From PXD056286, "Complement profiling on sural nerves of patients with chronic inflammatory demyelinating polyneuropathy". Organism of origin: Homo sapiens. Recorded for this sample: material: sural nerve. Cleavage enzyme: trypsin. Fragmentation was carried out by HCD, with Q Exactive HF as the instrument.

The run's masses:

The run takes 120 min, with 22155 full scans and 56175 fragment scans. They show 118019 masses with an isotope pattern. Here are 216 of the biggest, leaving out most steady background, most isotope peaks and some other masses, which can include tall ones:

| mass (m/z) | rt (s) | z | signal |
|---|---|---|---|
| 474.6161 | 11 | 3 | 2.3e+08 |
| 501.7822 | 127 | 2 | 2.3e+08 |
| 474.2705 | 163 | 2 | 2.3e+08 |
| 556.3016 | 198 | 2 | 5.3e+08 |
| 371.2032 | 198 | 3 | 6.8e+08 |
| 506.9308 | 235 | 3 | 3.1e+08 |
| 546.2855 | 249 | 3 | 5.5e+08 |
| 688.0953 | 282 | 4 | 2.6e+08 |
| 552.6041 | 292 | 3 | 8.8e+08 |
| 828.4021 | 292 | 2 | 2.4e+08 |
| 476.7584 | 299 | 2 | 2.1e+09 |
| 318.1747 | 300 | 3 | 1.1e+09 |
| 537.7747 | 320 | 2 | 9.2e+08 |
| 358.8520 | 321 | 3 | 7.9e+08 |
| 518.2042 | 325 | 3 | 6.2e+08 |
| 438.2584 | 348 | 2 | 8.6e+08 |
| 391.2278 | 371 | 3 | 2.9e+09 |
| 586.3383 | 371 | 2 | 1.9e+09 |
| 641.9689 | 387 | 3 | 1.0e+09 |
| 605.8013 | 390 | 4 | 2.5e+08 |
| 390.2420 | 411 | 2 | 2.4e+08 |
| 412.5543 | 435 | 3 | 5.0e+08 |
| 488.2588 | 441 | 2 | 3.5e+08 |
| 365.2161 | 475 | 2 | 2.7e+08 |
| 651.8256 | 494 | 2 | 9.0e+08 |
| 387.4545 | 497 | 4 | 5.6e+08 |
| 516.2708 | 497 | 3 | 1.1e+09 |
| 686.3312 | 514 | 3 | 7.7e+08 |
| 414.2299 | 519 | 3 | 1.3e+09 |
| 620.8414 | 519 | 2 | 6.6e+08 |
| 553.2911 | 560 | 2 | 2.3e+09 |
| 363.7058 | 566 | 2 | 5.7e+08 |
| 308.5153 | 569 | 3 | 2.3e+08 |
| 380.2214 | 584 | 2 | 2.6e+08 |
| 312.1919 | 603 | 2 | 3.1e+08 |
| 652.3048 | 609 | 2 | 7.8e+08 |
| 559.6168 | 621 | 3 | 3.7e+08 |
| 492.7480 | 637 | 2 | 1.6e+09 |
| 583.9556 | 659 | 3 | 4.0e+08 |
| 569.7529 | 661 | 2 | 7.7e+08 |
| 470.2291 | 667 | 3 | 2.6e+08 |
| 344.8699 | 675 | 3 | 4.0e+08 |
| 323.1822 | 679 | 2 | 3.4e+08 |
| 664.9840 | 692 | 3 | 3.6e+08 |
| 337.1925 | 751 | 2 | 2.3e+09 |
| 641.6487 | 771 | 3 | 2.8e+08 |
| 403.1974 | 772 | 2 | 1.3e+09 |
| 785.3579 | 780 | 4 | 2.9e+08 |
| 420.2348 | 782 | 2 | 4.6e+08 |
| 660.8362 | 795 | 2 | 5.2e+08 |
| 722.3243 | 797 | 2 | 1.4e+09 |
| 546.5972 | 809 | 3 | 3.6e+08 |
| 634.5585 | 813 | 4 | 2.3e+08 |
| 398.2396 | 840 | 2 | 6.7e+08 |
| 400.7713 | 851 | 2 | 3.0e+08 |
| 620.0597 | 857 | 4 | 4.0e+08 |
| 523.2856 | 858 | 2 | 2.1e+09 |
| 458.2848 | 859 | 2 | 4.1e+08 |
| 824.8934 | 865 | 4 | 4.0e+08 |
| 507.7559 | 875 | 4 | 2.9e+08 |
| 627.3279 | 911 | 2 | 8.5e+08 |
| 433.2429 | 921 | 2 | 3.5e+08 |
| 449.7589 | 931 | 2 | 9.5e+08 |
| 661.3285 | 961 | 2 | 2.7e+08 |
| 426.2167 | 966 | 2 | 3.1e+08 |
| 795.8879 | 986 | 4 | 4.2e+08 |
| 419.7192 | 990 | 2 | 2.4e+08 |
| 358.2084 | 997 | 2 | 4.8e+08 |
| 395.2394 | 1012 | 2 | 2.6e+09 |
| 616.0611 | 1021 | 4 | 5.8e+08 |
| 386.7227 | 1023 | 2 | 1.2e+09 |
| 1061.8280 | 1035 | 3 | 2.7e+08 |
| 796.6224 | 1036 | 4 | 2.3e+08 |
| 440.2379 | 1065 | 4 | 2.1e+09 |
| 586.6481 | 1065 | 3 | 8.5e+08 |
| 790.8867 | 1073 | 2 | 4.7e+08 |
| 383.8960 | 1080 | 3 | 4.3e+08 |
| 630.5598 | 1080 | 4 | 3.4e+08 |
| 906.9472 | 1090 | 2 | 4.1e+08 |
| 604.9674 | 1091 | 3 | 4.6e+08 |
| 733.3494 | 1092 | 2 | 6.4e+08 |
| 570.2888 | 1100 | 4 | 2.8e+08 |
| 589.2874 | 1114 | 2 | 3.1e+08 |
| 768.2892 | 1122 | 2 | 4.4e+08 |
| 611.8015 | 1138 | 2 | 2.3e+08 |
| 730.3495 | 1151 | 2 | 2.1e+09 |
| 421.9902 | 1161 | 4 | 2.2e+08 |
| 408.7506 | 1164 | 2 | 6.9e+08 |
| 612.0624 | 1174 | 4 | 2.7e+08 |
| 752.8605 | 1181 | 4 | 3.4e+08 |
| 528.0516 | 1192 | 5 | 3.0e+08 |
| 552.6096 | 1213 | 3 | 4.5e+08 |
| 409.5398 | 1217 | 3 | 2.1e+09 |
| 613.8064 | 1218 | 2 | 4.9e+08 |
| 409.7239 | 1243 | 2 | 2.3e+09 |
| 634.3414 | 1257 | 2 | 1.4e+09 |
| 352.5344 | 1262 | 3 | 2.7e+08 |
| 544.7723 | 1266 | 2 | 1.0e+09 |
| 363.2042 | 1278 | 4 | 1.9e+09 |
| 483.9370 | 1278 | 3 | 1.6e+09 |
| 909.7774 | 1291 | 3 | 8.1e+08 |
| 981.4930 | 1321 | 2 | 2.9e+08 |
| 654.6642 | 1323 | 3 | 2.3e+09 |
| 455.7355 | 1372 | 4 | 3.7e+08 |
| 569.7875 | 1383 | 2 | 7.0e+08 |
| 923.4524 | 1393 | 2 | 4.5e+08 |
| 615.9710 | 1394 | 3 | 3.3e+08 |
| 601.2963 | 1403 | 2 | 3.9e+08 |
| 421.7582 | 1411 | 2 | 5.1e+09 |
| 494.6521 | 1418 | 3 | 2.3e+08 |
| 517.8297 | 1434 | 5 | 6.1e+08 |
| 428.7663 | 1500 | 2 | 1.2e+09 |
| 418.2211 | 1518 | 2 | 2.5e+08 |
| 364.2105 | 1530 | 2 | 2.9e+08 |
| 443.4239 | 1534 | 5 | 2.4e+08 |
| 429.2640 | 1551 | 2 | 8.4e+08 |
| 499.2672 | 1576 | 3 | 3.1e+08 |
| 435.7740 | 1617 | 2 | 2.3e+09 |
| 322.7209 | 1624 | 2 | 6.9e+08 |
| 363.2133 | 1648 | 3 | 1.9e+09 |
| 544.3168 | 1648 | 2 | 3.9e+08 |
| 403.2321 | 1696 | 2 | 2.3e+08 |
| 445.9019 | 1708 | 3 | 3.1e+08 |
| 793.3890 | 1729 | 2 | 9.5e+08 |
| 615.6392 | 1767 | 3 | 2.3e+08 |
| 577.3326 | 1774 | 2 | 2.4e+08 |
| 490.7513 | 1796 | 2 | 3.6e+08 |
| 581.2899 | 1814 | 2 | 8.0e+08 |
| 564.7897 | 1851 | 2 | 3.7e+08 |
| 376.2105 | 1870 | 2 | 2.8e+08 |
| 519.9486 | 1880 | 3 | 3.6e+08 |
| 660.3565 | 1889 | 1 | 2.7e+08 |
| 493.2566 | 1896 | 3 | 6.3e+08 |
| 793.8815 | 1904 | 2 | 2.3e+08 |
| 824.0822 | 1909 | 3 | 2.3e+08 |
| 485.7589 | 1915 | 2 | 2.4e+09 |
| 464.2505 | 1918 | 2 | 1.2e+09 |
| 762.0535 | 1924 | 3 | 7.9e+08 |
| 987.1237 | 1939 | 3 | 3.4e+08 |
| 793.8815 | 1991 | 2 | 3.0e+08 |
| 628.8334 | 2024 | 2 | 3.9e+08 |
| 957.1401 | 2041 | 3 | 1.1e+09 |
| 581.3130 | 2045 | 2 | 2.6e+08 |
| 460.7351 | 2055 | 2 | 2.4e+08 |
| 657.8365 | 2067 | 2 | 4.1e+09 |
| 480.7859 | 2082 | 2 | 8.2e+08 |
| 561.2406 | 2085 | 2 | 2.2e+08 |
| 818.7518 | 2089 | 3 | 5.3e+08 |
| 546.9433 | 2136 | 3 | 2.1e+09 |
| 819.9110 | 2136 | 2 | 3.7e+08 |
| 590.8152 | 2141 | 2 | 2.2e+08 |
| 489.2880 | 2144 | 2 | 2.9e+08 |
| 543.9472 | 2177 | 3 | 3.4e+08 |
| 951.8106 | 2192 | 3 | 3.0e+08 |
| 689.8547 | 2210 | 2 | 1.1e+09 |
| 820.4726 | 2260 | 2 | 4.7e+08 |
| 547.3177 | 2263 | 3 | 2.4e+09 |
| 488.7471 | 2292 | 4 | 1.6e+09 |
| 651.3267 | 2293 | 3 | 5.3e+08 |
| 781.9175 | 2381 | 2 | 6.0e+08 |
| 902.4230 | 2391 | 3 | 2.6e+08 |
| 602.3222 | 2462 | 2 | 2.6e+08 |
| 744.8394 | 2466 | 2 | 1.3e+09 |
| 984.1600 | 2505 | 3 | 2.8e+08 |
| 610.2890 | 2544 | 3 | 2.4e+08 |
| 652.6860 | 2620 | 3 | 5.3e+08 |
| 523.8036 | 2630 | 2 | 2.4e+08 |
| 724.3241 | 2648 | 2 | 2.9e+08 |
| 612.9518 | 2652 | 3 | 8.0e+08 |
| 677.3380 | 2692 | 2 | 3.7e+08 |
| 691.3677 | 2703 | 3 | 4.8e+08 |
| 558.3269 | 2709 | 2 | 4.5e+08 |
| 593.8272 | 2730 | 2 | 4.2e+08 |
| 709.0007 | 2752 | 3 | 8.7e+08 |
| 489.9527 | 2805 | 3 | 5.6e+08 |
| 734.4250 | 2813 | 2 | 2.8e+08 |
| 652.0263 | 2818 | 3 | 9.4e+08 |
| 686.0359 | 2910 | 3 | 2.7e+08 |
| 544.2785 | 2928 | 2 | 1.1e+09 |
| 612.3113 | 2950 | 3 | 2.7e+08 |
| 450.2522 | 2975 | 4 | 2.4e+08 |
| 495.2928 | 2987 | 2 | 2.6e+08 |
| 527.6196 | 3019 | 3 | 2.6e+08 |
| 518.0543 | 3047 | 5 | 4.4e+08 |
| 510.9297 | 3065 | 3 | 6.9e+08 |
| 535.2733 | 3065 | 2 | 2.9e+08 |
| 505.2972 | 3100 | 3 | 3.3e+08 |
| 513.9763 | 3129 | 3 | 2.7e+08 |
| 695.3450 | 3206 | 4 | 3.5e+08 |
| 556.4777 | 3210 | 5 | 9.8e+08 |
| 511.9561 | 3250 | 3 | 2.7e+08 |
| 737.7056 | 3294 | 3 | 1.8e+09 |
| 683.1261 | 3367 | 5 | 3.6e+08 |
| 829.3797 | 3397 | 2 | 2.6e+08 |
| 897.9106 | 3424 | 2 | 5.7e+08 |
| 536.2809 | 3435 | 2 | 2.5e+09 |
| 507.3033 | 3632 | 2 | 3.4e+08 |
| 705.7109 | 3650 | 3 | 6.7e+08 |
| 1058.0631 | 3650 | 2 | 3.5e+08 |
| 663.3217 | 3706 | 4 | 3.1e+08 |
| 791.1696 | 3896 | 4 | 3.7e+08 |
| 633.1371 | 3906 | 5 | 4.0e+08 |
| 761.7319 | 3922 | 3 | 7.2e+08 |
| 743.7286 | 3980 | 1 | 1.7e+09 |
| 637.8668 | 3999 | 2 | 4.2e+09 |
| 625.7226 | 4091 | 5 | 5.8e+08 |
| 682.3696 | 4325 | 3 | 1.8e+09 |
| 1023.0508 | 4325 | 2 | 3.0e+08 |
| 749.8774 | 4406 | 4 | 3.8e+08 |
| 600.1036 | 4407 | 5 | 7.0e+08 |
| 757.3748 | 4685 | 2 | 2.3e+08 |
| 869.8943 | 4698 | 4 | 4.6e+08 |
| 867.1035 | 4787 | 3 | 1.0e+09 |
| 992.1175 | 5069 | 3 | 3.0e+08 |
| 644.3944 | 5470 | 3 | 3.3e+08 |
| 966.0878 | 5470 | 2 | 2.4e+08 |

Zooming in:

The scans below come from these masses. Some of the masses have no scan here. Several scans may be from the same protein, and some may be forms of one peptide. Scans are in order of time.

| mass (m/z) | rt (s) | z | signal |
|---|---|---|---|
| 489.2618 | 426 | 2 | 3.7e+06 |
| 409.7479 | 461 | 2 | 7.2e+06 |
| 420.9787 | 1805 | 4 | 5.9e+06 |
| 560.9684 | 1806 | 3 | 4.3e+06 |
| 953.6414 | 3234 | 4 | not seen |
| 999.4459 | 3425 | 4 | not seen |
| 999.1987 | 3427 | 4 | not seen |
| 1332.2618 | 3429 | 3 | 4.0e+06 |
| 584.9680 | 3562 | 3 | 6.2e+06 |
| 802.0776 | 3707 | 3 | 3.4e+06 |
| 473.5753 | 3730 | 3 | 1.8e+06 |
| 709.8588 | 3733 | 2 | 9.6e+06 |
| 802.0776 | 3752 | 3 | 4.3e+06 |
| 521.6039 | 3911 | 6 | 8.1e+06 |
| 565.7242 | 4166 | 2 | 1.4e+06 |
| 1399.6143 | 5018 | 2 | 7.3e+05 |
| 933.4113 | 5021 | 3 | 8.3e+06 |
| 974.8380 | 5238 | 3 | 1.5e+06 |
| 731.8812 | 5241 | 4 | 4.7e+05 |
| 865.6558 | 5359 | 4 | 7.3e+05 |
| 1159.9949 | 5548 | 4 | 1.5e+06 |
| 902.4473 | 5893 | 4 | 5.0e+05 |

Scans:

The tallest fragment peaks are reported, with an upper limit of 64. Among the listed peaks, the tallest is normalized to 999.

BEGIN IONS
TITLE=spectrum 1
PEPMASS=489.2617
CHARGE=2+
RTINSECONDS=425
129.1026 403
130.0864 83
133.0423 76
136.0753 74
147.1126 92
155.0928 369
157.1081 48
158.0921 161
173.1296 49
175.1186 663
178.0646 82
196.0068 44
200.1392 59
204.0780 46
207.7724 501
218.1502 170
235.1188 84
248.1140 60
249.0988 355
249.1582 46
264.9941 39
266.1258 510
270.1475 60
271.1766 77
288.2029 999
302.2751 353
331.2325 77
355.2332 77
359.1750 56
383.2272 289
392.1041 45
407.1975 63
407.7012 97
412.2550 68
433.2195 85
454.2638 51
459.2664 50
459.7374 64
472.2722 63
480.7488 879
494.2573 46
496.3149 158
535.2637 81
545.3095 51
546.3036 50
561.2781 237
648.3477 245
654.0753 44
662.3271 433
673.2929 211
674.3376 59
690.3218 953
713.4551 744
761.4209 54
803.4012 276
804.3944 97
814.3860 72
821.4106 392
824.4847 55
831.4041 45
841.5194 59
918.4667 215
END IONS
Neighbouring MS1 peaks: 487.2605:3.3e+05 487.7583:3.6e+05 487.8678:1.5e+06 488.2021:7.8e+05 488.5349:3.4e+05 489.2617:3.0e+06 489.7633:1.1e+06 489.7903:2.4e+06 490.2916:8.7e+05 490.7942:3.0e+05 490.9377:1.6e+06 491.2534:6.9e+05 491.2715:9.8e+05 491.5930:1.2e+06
Fragment matches:
175.12,y1+ +R
288.20,y2+ +L
545.31,y4+ +QE
674.34,y5+ +E
821.41,y6+ +F
433.22,b3+ +RFE
561.28,b4+ +Q
690.32,b5+ +E
803.40,b6+ +L
157.11,y1-H2O+
158.09,y1-NH3+
271.18,y2-NH3+
804.39,y6-NH3+
673.29,b5-NH3+
662.33,a5+
480.75,prec-NH3++
Rank 1: RFEQELR (very high, 99%)
Source protein: Laminin subunit alpha-5 (LAMA5, O15230)
Probably mixed in: HQPTAIIAK, 2+, precursor 489.79. Ions: y1+ 147.11, y2+ 218.15, b2+ 266.13, y3+ 331.23, b5+ 535.26, b6+ 648.35, y7+ 713.46, y8+ 841.52

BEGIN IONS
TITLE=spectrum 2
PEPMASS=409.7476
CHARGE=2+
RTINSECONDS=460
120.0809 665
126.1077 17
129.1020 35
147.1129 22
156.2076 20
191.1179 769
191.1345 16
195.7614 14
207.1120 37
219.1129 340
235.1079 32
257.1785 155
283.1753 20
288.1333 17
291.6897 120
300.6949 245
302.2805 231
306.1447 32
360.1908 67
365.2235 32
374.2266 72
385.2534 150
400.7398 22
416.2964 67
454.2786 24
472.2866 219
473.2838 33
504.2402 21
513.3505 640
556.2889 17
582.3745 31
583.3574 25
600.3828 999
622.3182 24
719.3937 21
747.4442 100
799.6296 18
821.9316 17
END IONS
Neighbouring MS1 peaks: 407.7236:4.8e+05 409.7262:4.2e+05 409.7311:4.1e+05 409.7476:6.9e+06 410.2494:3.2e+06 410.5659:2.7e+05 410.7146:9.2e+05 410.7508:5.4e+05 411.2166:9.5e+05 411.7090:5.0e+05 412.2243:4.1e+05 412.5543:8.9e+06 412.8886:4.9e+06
Fragment matches:
147.11,y1+ +K
416.30,y3+ +LR
513.35,y4+ +P
257.18,y4++
600.38,y5+ +S
300.69,y5++
747.44,y6+ +F
374.23,y6++
219.11,b2+ +AF
306.14,b3+ +S
129.10,y1-H2O+
582.37,y5-H2O+
583.36,y5-NH3+
291.69,y5-H2O++
365.22,y6-H2O++
288.13,b3-H2O+
191.12,a2+
400.74,prec-H2O++
207.11,FS-CO internal
235.11,FS internal
454.28,SPLR internal
120.08,immonium F
Rank 1: AFSPLRK (very high, 99%)
Source protein: Biglycan (BGN, P21810)

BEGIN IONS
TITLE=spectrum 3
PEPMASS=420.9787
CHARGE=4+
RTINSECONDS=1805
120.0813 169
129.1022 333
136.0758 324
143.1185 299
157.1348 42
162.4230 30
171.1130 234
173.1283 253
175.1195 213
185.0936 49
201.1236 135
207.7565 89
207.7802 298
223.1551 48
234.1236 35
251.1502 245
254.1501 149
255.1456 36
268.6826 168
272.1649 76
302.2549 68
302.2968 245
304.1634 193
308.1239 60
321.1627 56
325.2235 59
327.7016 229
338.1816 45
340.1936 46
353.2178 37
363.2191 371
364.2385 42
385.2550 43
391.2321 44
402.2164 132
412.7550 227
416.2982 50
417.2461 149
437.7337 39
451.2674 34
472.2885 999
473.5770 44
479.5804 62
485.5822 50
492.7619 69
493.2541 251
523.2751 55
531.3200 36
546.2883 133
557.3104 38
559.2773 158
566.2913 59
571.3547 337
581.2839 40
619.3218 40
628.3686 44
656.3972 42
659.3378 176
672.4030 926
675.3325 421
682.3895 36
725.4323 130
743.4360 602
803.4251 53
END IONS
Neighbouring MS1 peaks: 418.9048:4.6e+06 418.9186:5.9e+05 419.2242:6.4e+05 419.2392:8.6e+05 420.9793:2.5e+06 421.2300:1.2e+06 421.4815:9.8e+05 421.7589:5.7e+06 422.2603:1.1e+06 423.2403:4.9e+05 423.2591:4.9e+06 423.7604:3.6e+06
Fragment matches:
175.12,y1+ +R
304.16,y2+ +E
417.25,y3+ +L
546.29,y4+ +E
675.33,y5+ +E
803.43,y6+ +K
402.22,y6++
437.73,y7++ +A
559.28,y9++ +DQ
659.34,y11++ +SL
485.58,y12+++ +H
523.28,y13+++ +L
364.24,b3+ +LLH
451.27,b4+ +S
340.19,b6++ +LD
492.76,y8-H2O++
493.25,y8-NH3++
338.18,LHS internal
Rank 1: LLHSLDQAKEELER (very high, 99%)
Source protein: Laminin subunit alpha-5 (LAMA5, O15230)
Probably mixed in: VATVSLPR, 2+, precursor 421.76. Ions: b2+ 171.11, y3+ 385.26, y4+ 472.29, y5+ 571.35, y6+ 672.40

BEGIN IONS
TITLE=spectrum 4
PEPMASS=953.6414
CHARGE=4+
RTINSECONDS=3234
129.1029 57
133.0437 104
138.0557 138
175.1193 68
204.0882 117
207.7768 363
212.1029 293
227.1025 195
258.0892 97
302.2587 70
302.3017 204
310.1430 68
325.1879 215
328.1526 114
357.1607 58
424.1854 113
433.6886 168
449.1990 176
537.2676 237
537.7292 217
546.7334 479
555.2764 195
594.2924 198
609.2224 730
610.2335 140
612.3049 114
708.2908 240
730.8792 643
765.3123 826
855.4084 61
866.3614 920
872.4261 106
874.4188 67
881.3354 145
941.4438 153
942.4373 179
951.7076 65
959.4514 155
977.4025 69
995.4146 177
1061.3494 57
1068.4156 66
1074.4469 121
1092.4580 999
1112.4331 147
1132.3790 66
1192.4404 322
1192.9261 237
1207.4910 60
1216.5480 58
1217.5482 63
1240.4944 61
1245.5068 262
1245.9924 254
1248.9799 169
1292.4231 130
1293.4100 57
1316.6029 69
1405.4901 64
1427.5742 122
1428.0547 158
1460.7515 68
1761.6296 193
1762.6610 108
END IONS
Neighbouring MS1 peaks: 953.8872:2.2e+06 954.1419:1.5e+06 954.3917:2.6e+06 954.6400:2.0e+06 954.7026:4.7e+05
Fragment matches:
175.12,y1+ +R
449.20,y3+ +NC(cam)
609.22,y4+ +C(cam)
708.29,y5+ +V
765.31,y6+ +G
866.36,y7+ +T
433.69,y7++
995.41,y8+ +E
1092.46,y9+ +P
546.73,y9++
1207.49,y10+ +D
1112.43,y19++
1192.44,y20++ +C(cam)
1248.98,y21++ +L
951.71,y24+++ +PC(cam)V
328.15,b3+ +ETP
555.28,b5+ +NL
612.30,b6+ +G
872.43,b8+ +PY
959.45,b9+ +S
1216.55,b11+ +PC(cam)
977.40,y8-H2O+
1074.45,y9-H2O+
537.73,y9-H2O++
310.14,b3-H2O+
424.19,b4-H2O+
537.27,b5-H2O+
594.29,b6-H2O+
855.41,b8-NH3+
941.44,b9-H2O+
942.44,b9-NH3+
212.10,PN internal
227.10,PE internal
325.19,PNL internal
357.16,PC(cam)V internal
133.04,immonium C(cam)
1217.55,b11+ isotope
Rank 1: ETPNLGPYSPC(cam)VLC(cam)AC(cam)NGHSETC(cam)DPETGVC(cam)NC(cam)R (very high, 98%)
Source protein: Laminin subunit gamma-1 (LAMC1, P11047)

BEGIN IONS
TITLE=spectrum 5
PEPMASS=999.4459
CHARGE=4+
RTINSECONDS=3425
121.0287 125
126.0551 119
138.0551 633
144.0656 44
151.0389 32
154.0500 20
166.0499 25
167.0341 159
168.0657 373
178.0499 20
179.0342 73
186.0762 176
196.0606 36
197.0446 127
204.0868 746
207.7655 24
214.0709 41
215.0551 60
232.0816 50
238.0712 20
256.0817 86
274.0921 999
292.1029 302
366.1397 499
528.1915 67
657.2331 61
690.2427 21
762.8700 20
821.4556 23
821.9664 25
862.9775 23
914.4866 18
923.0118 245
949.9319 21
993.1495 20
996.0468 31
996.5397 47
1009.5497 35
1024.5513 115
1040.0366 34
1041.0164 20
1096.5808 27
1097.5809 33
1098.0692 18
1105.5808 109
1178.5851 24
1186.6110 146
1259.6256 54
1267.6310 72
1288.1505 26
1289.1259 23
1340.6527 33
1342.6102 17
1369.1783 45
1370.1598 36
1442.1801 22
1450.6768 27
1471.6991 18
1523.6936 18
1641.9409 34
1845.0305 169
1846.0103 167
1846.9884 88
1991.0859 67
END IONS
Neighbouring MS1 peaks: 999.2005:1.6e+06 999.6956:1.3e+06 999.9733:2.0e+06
Fragment matches: -
Rank 1: no confident match

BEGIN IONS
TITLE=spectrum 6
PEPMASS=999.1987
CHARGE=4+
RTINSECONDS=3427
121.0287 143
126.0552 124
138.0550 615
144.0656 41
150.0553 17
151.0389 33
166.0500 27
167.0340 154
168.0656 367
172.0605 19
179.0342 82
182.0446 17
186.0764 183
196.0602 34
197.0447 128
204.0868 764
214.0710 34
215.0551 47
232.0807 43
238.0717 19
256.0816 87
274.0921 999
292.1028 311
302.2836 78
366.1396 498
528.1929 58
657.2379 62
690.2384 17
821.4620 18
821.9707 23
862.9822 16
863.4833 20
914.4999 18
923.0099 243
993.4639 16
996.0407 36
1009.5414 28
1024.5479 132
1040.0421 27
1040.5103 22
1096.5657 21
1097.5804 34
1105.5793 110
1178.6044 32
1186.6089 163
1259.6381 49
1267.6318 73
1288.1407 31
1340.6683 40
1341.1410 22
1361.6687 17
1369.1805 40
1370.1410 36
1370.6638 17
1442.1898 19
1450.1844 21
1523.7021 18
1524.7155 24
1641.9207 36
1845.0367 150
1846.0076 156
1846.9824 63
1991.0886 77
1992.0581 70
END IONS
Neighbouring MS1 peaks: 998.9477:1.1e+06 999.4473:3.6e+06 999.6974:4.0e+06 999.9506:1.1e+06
Fragment matches: -
Rank 1: unknown

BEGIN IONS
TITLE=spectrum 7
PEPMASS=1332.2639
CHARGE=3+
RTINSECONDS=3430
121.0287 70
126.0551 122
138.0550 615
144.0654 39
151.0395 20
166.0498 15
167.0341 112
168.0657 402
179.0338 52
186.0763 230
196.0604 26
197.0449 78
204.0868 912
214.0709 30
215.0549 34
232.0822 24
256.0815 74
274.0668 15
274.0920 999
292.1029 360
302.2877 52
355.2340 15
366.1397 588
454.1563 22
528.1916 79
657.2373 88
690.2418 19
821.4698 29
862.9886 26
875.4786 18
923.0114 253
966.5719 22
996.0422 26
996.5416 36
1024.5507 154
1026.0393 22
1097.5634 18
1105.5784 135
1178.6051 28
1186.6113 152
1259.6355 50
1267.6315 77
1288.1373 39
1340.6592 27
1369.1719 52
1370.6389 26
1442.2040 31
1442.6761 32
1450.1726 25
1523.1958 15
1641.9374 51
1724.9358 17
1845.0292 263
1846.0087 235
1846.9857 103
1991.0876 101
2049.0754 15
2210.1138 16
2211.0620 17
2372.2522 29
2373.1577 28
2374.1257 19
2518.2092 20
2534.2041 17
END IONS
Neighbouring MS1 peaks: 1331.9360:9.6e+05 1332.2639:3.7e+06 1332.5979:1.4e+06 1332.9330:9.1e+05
Fragment matches: -
Rank 1: none found

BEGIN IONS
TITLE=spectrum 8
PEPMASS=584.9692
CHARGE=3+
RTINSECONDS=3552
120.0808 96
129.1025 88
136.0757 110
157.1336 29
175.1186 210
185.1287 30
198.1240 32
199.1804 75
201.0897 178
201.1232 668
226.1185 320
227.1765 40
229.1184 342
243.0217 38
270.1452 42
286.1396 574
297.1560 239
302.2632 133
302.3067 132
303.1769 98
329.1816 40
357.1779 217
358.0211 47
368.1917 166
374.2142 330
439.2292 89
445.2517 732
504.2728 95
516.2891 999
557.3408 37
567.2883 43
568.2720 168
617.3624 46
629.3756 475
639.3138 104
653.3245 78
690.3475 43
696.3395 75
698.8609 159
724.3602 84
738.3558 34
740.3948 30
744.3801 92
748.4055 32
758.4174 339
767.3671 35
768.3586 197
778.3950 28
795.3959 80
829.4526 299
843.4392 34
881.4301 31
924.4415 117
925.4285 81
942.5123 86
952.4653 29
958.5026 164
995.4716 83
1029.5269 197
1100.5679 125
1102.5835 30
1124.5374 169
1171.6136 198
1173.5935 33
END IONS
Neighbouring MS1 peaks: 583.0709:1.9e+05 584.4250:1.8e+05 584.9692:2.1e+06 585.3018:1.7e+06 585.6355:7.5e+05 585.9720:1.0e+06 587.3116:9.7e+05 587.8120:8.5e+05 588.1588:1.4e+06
Fragment matches:
175.12,y1+ +R
303.18,y2+ +Q
374.21,y3+ +A
445.25,y4+ +A
516.29,y5+ +A
629.38,y6+ +L
758.42,y7+ +E
829.45,y8+ +A
958.50,y9+ +E
1029.53,y10+ +A
1100.57,y11+ +A
1171.61,y12+ +A
698.86,y14++ +PQ
229.12,b2+ +DL
286.14,b3+ +G
357.18,b4+ +A
653.32,b7+ +PQA
724.36,b8+ +A
795.40,b9+ +A
924.44,b10+ +E
995.47,b11+ +A
690.35,y14-NH3++
201.12,a2+
329.18,a4+
157.13,LA-CO internal
185.13,LA internal
198.12,PQ-CO internal
226.12,PQ internal
297.16,APQ internal
368.19,APQA internal
439.23,PQAAA internal
568.27,PQAAAE internal
Rank 1: DLGAPQAAAEAELAAAQR (very high, 99%)
Source protein: Laminin subunit alpha-5 (LAMA5, O15230)

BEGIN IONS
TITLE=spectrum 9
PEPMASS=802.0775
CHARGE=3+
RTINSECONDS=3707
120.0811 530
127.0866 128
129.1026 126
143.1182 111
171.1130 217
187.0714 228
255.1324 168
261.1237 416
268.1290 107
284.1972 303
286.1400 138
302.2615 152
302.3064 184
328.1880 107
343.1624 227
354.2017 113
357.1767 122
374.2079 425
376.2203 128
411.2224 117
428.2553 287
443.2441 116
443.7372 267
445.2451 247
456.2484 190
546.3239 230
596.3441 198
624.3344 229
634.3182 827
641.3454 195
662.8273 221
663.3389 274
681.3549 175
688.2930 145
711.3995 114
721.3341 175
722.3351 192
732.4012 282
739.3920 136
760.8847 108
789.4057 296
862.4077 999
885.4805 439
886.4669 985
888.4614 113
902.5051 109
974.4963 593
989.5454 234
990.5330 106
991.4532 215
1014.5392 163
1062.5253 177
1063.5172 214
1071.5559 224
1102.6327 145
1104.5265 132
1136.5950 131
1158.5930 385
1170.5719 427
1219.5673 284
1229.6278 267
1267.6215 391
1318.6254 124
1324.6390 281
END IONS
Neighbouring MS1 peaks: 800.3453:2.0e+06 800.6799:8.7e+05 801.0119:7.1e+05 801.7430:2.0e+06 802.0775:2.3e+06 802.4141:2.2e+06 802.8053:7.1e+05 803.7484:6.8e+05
Fragment matches: -
Rank 1: no peptide assigned

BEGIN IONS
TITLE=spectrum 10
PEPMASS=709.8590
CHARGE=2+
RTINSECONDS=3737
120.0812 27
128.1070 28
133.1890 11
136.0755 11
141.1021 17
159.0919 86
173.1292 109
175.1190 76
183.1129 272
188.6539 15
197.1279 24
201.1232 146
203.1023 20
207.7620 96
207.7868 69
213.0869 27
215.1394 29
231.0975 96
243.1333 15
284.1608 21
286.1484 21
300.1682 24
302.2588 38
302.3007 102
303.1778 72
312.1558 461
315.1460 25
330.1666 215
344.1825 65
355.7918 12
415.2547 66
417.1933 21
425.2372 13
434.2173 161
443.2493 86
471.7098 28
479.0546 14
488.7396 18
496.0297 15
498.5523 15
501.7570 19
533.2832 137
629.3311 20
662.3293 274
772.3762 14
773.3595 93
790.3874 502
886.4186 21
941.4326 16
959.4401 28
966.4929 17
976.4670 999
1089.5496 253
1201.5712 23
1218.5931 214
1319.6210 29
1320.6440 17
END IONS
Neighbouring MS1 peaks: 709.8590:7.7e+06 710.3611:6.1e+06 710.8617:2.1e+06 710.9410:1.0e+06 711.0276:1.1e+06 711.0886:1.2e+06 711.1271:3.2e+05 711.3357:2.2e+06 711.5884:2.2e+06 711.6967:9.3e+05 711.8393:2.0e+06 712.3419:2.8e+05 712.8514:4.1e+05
Fragment matches:
175.12,y1+ +R
303.18,y2+ +Q
434.22,y3+ +M
533.28,y4+ +V
662.33,y5+ +E
790.39,y6+ +Q
976.47,y7+ +W
488.74,y7++
1089.55,y8+ +I
1218.59,y9+ +E
201.12,b2+ +VT
330.17,b3+ +E
443.25,b4+ +I
629.33,b5+ +W
286.15,y2-NH3+
417.19,y3-NH3+
772.38,y6-H2O+
773.36,y6-NH3+
959.44,y7-NH3+
1201.57,y9-NH3+
183.11,b2-H2O+
312.16,b3-H2O+
425.24,b4-H2O+
173.13,a2+
415.25,a4+
203.10,TE-CO internal
213.09,TE-H2O internal
215.14,EI-CO internal
231.10,TE internal
243.13,EI internal
300.17,IW internal
315.15,WQ internal
344.18,TEI internal
159.09,immonium W
Rank 1: VTEIWQEVMQR (very high, 99%)
Source protein: Extracellular superoxide dismutase [Cu-Zn] (SOD3, P08294)

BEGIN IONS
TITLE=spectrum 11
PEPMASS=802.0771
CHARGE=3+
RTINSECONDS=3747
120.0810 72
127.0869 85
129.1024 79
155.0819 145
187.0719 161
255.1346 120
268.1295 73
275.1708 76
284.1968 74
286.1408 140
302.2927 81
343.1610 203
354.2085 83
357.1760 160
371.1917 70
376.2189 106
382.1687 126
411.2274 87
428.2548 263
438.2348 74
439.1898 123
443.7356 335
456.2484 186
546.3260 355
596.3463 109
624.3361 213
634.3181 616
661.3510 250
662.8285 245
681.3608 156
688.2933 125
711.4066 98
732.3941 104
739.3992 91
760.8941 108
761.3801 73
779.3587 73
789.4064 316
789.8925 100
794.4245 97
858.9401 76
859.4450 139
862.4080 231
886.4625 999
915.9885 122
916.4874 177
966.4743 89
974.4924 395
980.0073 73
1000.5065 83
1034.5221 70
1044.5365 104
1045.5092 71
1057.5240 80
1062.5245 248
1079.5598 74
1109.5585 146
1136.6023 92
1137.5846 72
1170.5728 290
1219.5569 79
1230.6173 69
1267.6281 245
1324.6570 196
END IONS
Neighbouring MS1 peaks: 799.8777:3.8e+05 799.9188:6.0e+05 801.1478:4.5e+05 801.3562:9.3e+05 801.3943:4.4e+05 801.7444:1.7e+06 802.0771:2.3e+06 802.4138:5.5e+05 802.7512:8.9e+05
Fragment matches: -
Rank 1: no peptide assigned

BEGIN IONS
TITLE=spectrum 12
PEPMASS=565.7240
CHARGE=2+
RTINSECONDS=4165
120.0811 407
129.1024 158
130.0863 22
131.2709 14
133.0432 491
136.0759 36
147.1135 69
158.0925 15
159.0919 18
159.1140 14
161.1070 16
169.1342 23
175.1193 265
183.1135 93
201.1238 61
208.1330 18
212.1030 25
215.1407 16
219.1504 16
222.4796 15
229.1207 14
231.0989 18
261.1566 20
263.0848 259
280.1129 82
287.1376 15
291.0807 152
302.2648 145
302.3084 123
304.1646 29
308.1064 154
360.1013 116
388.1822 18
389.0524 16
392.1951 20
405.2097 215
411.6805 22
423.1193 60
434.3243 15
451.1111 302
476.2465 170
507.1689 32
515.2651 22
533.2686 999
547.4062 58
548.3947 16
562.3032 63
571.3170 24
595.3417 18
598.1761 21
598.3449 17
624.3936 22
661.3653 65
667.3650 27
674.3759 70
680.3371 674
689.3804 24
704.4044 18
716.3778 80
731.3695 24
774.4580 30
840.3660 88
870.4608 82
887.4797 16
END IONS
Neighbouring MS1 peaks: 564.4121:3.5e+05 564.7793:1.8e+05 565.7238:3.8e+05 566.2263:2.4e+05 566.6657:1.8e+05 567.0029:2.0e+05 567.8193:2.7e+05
Fragment matches:
175.12,y1+ +R
304.16,y2+ +E
405.21,y3+ +T
476.25,y4+ +A
533.27,y5+ +G
680.34,y6+ +F
840.37,y7+ +C(cam)
291.08,b2+ +C(pyrocam)F
451.11,b3+ +C(cam)
598.18,b4+ +F
158.09,y1-NH3+
287.14,y2-NH3+
388.18,y3-NH3+
411.68,y7-H2O++
263.08,a2+
423.12,a3+
231.10,TE internal
280.11,FC(cam)-CO internal
308.11,FC(cam) internal
120.08,immonium F
133.04,immonium C(cam)
Rank 1: C(pyrocam)FC(cam)FGATER (moderate, 75%); else other (very low, 25%)
Source protein: Laminin subunit alpha-5 (LAMA5, O15230), if the peptide is right

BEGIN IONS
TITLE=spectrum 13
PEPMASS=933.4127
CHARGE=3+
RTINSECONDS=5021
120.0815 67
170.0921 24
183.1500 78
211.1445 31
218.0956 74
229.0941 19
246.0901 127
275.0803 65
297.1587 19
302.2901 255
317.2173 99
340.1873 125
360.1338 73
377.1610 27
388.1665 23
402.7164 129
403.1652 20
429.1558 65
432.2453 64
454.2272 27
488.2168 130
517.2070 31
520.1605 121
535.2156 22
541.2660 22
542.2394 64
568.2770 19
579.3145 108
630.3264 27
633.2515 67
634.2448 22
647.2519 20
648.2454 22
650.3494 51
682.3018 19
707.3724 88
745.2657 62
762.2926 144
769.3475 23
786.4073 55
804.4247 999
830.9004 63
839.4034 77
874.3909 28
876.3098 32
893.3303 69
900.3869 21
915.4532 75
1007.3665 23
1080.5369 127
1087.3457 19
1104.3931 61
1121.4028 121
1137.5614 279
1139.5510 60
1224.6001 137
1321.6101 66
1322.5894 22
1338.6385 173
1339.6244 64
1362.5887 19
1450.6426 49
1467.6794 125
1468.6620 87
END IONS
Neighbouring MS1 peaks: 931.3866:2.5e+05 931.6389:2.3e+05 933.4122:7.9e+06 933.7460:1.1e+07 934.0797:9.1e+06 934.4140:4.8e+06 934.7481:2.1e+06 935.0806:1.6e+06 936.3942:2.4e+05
Fragment matches:
317.22,y3+ +GLK
432.25,y4+ +D
579.31,y5+ +F
650.35,y6+ +A
707.37,y7+ +G
804.42,y8+ +P
402.72,y8++
1080.54,y10+ +FE
1137.56,y11+ +G
1224.60,y12+ +S
1338.64,y13+ +N
1467.68,y14+ +E
839.40,y16++ +PL
246.09,b2+ +NM
360.13,b3+ +N
520.16,b4+ +C(cam)
633.25,b5+ +I
762.29,b6+ +E
893.33,b7+ +M
1007.37,b9+ +GG
1121.40,b10+ +N
786.41,y8-H2O+
915.45,y9-H2O+
1321.61,y13-NH3+
1450.64,y14-NH3+
830.90,y16-NH3++
745.27,b6-NH3+
876.31,b7-NH3+
1104.39,b10-NH3+
218.10,a2+
183.15,PL-CO internal
211.14,PL internal
229.09,GGN internal
275.08,NC(cam) internal
340.19,PLE internal
388.17,NC(cam)I internal
403.17,C(cam)IE internal
454.23,NPLE internal
488.22,PGAFD internal
517.21,NC(cam)IE internal
120.08,immonium F
Rank 1: NMNC(cam)IEMGGNPLENSGFEPGAFDGLK (very high, 99%)
Source protein: Biglycan (BGN, P21810)

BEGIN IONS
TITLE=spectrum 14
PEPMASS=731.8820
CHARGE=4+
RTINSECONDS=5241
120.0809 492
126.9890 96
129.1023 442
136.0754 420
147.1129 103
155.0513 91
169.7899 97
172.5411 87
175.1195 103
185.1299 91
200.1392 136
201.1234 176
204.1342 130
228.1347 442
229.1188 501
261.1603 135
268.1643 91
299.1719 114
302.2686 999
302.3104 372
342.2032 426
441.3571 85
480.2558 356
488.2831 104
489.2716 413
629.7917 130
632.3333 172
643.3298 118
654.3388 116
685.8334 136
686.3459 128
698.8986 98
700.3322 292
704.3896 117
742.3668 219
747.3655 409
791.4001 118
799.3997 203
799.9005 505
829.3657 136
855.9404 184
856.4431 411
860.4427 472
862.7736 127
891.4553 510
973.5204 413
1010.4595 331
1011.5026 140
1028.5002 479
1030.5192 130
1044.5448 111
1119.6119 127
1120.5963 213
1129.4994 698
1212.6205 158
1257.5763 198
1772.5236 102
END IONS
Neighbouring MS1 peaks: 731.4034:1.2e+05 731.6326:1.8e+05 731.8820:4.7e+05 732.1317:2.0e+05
Fragment matches:
175.12,y1+ +R
480.26,y4+ +FGT
643.33,y5+ +Y
700.33,y6+ +G
1129.50,y10+
1257.58,y11+ +K
685.83,y12++ +I
742.37,y13++ +I
799.40,y14++ +N
855.94,y15++ +L
891.46,y16++ +A
632.33,y17+++ +I
268.16,b3+ +IGP
1028.50,b11+
1212.62,b13+ +IA
299.17,ALN internal
120.08,immonium F
136.08,immonium Y
799.90,y14++ isotope
856.44,y15++ isotope
Rank 1: IGPAPAFTGDTIALNIIKGNEEGYFGTR isolated at M+2 (high, 90%)
Source protein: Fibulin-2 (FBLN2, P98095)

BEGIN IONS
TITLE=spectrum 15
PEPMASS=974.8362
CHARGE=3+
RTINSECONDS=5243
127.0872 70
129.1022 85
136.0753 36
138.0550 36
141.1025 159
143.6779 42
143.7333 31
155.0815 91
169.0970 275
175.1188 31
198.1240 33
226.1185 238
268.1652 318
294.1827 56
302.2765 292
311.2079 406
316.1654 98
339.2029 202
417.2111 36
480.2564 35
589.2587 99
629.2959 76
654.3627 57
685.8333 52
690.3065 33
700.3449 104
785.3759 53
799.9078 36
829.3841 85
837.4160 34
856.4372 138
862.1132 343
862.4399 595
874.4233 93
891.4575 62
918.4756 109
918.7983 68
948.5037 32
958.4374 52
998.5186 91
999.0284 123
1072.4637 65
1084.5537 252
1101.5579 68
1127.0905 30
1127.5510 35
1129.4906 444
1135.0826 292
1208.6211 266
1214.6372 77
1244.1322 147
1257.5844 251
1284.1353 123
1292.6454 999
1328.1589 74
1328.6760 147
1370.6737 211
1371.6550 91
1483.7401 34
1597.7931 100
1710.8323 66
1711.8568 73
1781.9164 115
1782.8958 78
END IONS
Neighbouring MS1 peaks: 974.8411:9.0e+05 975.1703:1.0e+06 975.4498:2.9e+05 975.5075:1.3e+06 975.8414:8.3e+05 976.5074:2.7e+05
Fragment matches:
175.12,y1+ +R
480.26,y4+ +FGT
700.34,y6+ +GY
829.38,y7+ +E
958.44,y8+ +E
1072.46,y9+ +N
1129.49,y10+ +G
1257.58,y11+ +K
629.30,y11++
1370.67,y12+ +I
685.83,y12++
1483.74,y13+ +I
1597.79,y14+ +N
1781.92,y16+ +AL
891.46,y16++
998.52,y18++ +TI
1084.55,y20++ +GD
1135.08,y21++ +T
1208.62,y22++ +F
1244.13,y23++ +A
1292.65,y24++ +P
1328.16,y25++ +A
268.17,b3+ +IGP
339.20,b4+ +A
654.36,b7+ +PAF
316.17,y3-NH3+
1284.14,y24-NH3++
311.21,a4+
127.09,GP-CO internal
141.10,PA-CO internal
155.08,GP internal
169.10,PA internal
226.12,GPA internal
417.21,PAFT internal
589.26,PAFTGD internal
136.08,immonium Y
999.03,y18++ isotope
Rank 1: IGPAPAFTGDTIALNIIKGNEEGYFGTR (very high, 99%)
Source protein: Fibulin-2 (FBLN2, P98095)

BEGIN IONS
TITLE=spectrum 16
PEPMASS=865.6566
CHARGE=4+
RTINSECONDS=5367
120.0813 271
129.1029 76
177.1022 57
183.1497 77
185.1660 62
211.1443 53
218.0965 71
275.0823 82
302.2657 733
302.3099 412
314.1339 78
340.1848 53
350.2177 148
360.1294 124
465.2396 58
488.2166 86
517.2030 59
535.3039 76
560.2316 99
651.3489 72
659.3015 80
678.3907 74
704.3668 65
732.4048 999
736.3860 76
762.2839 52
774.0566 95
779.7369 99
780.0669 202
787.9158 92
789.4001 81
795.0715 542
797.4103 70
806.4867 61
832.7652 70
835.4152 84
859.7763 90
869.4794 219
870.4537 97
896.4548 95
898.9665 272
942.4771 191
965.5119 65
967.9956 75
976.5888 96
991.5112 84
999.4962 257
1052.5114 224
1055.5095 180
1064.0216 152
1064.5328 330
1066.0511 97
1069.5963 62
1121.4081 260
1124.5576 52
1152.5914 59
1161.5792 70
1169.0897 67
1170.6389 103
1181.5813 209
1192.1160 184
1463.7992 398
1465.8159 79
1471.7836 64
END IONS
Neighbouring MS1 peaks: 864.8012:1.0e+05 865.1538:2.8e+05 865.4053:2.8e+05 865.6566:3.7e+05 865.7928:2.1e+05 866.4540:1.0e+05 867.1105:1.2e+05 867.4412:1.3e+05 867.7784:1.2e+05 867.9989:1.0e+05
Fragment matches:
678.39,y5+
806.49,y6+ +K
976.59,y8+ +GL
1463.80,y13+
732.40,y13++
870.45,y15++ +FE
898.97,y16++ +G
942.48,y17++ +S
999.50,y18++ +N
1064.02,y19++ +E
1169.09,y21++ +PL
779.74,y21+++
360.13,b3+ +NMN
762.28,b6+ +C(cam)IE
1121.41,b10+
787.92,y14-H2O++
1055.51,y19-NH3++
218.10,a2+
340.18,PLE internal
517.20,NC(cam)IE internal
120.08,immonium F
780.07,y21+++ isotope
Rank 1: NMNC(cam)IEMGGNPLENSGFEPGAFDGLKLNYLR isolated at M+2 (high, 90%)
Source protein: Biglycan (BGN, P21810)

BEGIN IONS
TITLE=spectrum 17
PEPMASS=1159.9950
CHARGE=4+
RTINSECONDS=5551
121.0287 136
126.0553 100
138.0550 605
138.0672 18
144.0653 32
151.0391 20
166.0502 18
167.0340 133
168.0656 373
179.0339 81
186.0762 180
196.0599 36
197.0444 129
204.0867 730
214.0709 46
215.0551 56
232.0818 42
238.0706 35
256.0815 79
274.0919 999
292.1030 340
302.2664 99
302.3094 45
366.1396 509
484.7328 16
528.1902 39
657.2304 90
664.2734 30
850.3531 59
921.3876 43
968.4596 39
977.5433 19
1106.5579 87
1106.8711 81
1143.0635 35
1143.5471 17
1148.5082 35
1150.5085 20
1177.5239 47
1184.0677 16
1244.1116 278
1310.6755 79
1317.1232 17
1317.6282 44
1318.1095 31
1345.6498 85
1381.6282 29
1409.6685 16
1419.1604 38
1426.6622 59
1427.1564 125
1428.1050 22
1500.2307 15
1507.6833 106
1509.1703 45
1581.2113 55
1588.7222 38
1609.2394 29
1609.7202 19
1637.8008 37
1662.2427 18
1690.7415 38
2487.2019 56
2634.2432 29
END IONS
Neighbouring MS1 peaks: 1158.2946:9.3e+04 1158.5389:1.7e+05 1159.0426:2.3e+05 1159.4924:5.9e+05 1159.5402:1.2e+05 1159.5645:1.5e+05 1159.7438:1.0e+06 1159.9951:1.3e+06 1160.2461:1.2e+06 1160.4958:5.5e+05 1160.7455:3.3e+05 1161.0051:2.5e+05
Fragment matches:
977.54,b9+
1310.68,b12+ +EGF
1637.80,b15+ +PTE
968.46,b18++ +PNS
138.06,ox HexNAc fragment
144.07,ox HexNAc fragment
168.07,ox HexNAc-2H2O
186.08,ox HexNAc-H2O
204.09,ox HexNAc
274.09,ox NeuAc-H2O
292.10,ox NeuAc
366.14,ox HexHexNAc
528.19,ox Hex2HexNAc
657.23,ox HexHexNAcNeuAc
1244.11,Y1++
1317.12,Y1+Fuc++
1345.65,Y2++
1426.66,Y3++
1507.68,Y4++
1588.72,Y5++
2487.20,Y1+
1317.63,Y1+Fuc++ isotope
1427.16,Y3++ isotope
Rank 1: AKLDAFFALEGFPTEPN(HexNAc4Hex5Fuc1NeuAc2)SSSR isolated at M+2 (high, 90%)
Source protein: Extracellular superoxide dismutase [Cu-Zn] (SOD3, P08294)

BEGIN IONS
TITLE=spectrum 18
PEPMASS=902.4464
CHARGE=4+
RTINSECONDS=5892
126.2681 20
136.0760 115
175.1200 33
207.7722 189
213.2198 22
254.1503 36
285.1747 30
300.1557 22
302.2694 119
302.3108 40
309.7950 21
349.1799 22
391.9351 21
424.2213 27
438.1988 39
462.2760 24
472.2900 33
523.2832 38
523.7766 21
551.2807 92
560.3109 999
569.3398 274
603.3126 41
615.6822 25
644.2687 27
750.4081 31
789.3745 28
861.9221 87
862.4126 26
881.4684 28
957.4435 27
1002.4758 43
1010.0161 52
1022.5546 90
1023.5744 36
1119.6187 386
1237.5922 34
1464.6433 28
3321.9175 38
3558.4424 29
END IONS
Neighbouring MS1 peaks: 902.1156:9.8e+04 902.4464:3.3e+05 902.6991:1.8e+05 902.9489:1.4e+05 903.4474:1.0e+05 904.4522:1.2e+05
Fragment matches:
175.12,y1+ +R
472.29,y4+ +PSL
569.34,y5+ +P
285.17,y5++
1022.55,y9+
1119.62,y10+ +P
560.31,y10++
1464.64,b13+
254.15,b3-H2O+
603.31,b6-H2O+
300.16,LAD internal
438.20,PPDQ internal
551.28,PPDQL internal
136.08,immonium Y
Rank 1: ATVYSVEQDNDLELADAYYLGGVPPDQLPPSLR isolated at M+1 (low, 60%); else other (low, 40%)
Source protein: Laminin subunit alpha-5 (LAMA5, O15230), if the peptide is right

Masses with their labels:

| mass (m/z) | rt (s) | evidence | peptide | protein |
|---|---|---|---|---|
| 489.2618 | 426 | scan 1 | RFEQELR | LAMA5 |
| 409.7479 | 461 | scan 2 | AFSPLRK | BGN |
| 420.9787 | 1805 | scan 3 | LLHSLDQAKEELER | LAMA5 |
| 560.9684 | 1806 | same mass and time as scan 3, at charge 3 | LLHSLDQAKEELER | LAMA5 |
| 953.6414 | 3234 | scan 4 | ETPNLGPYSPC(cam)VLC(cam)AC(cam)NGHSETC(cam)DPETGVC(cam)NC(cam)R | LAMC1 |
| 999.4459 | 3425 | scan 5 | unknown | - |
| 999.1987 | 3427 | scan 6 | unknown | - |
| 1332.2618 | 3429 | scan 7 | unknown | - |
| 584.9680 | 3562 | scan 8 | DLGAPQAAAEAELAAAQR | LAMA5 |
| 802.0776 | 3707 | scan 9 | unknown | - |
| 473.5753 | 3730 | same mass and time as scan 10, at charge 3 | VTEIWQEVMQR | SOD3 |
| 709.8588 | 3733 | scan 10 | VTEIWQEVMQR | SOD3 |
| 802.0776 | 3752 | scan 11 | unknown | - |
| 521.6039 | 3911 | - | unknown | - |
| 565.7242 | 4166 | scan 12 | C(pyrocam)FC(cam)FGATER (uncertain) | LAMA5, if the peptide is right |
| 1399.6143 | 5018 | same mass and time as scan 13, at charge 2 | NMNC(cam)IEMGGNPLENSGFEPGAFDGLK | BGN |
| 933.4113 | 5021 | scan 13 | NMNC(cam)IEMGGNPLENSGFEPGAFDGLK | BGN |
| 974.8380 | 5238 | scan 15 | IGPAPAFTGDTIALNIIKGNEEGYFGTR | FBLN2 |
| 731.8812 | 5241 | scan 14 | IGPAPAFTGDTIALNIIKGNEEGYFGTR isolated at M+2 | FBLN2 |
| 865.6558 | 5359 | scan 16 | NMNC(cam)IEMGGNPLENSGFEPGAFDGLKLNYLR isolated at M+2 | BGN |
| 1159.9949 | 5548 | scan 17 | AKLDAFFALEGFPTEPN(HexNAc4Hex5Fuc1NeuAc2)SSSR isolated at M+2 | SOD3 |
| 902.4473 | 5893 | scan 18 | ATVYSVEQDNDLELADAYYLGGVPPDQLPPSLR isolated at M+1 (uncertain) | LAMA5, if the peptide is right |

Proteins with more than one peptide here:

- Scans 1, 3 and 8: 3 peptides of Laminin subunit alpha-5 (LAMA5, O15230). These scans cover residues 2330-2347, 2443-2456 and 2965-2971 of its 3695 residues. Scans 12 and 18 may belong here too.
- Scans 2, 13 and 16: 3 peptides of Biglycan (BGN, P21810). These scans cover residues 133-139 and 184-214 of its 368 residues.
- Scans 10 and 17: 2 peptides of Extracellular superoxide dismutase [Cu-Zn] (SOD3, P08294). These scans cover residues 42-52 and 91-111 of its 240 residues.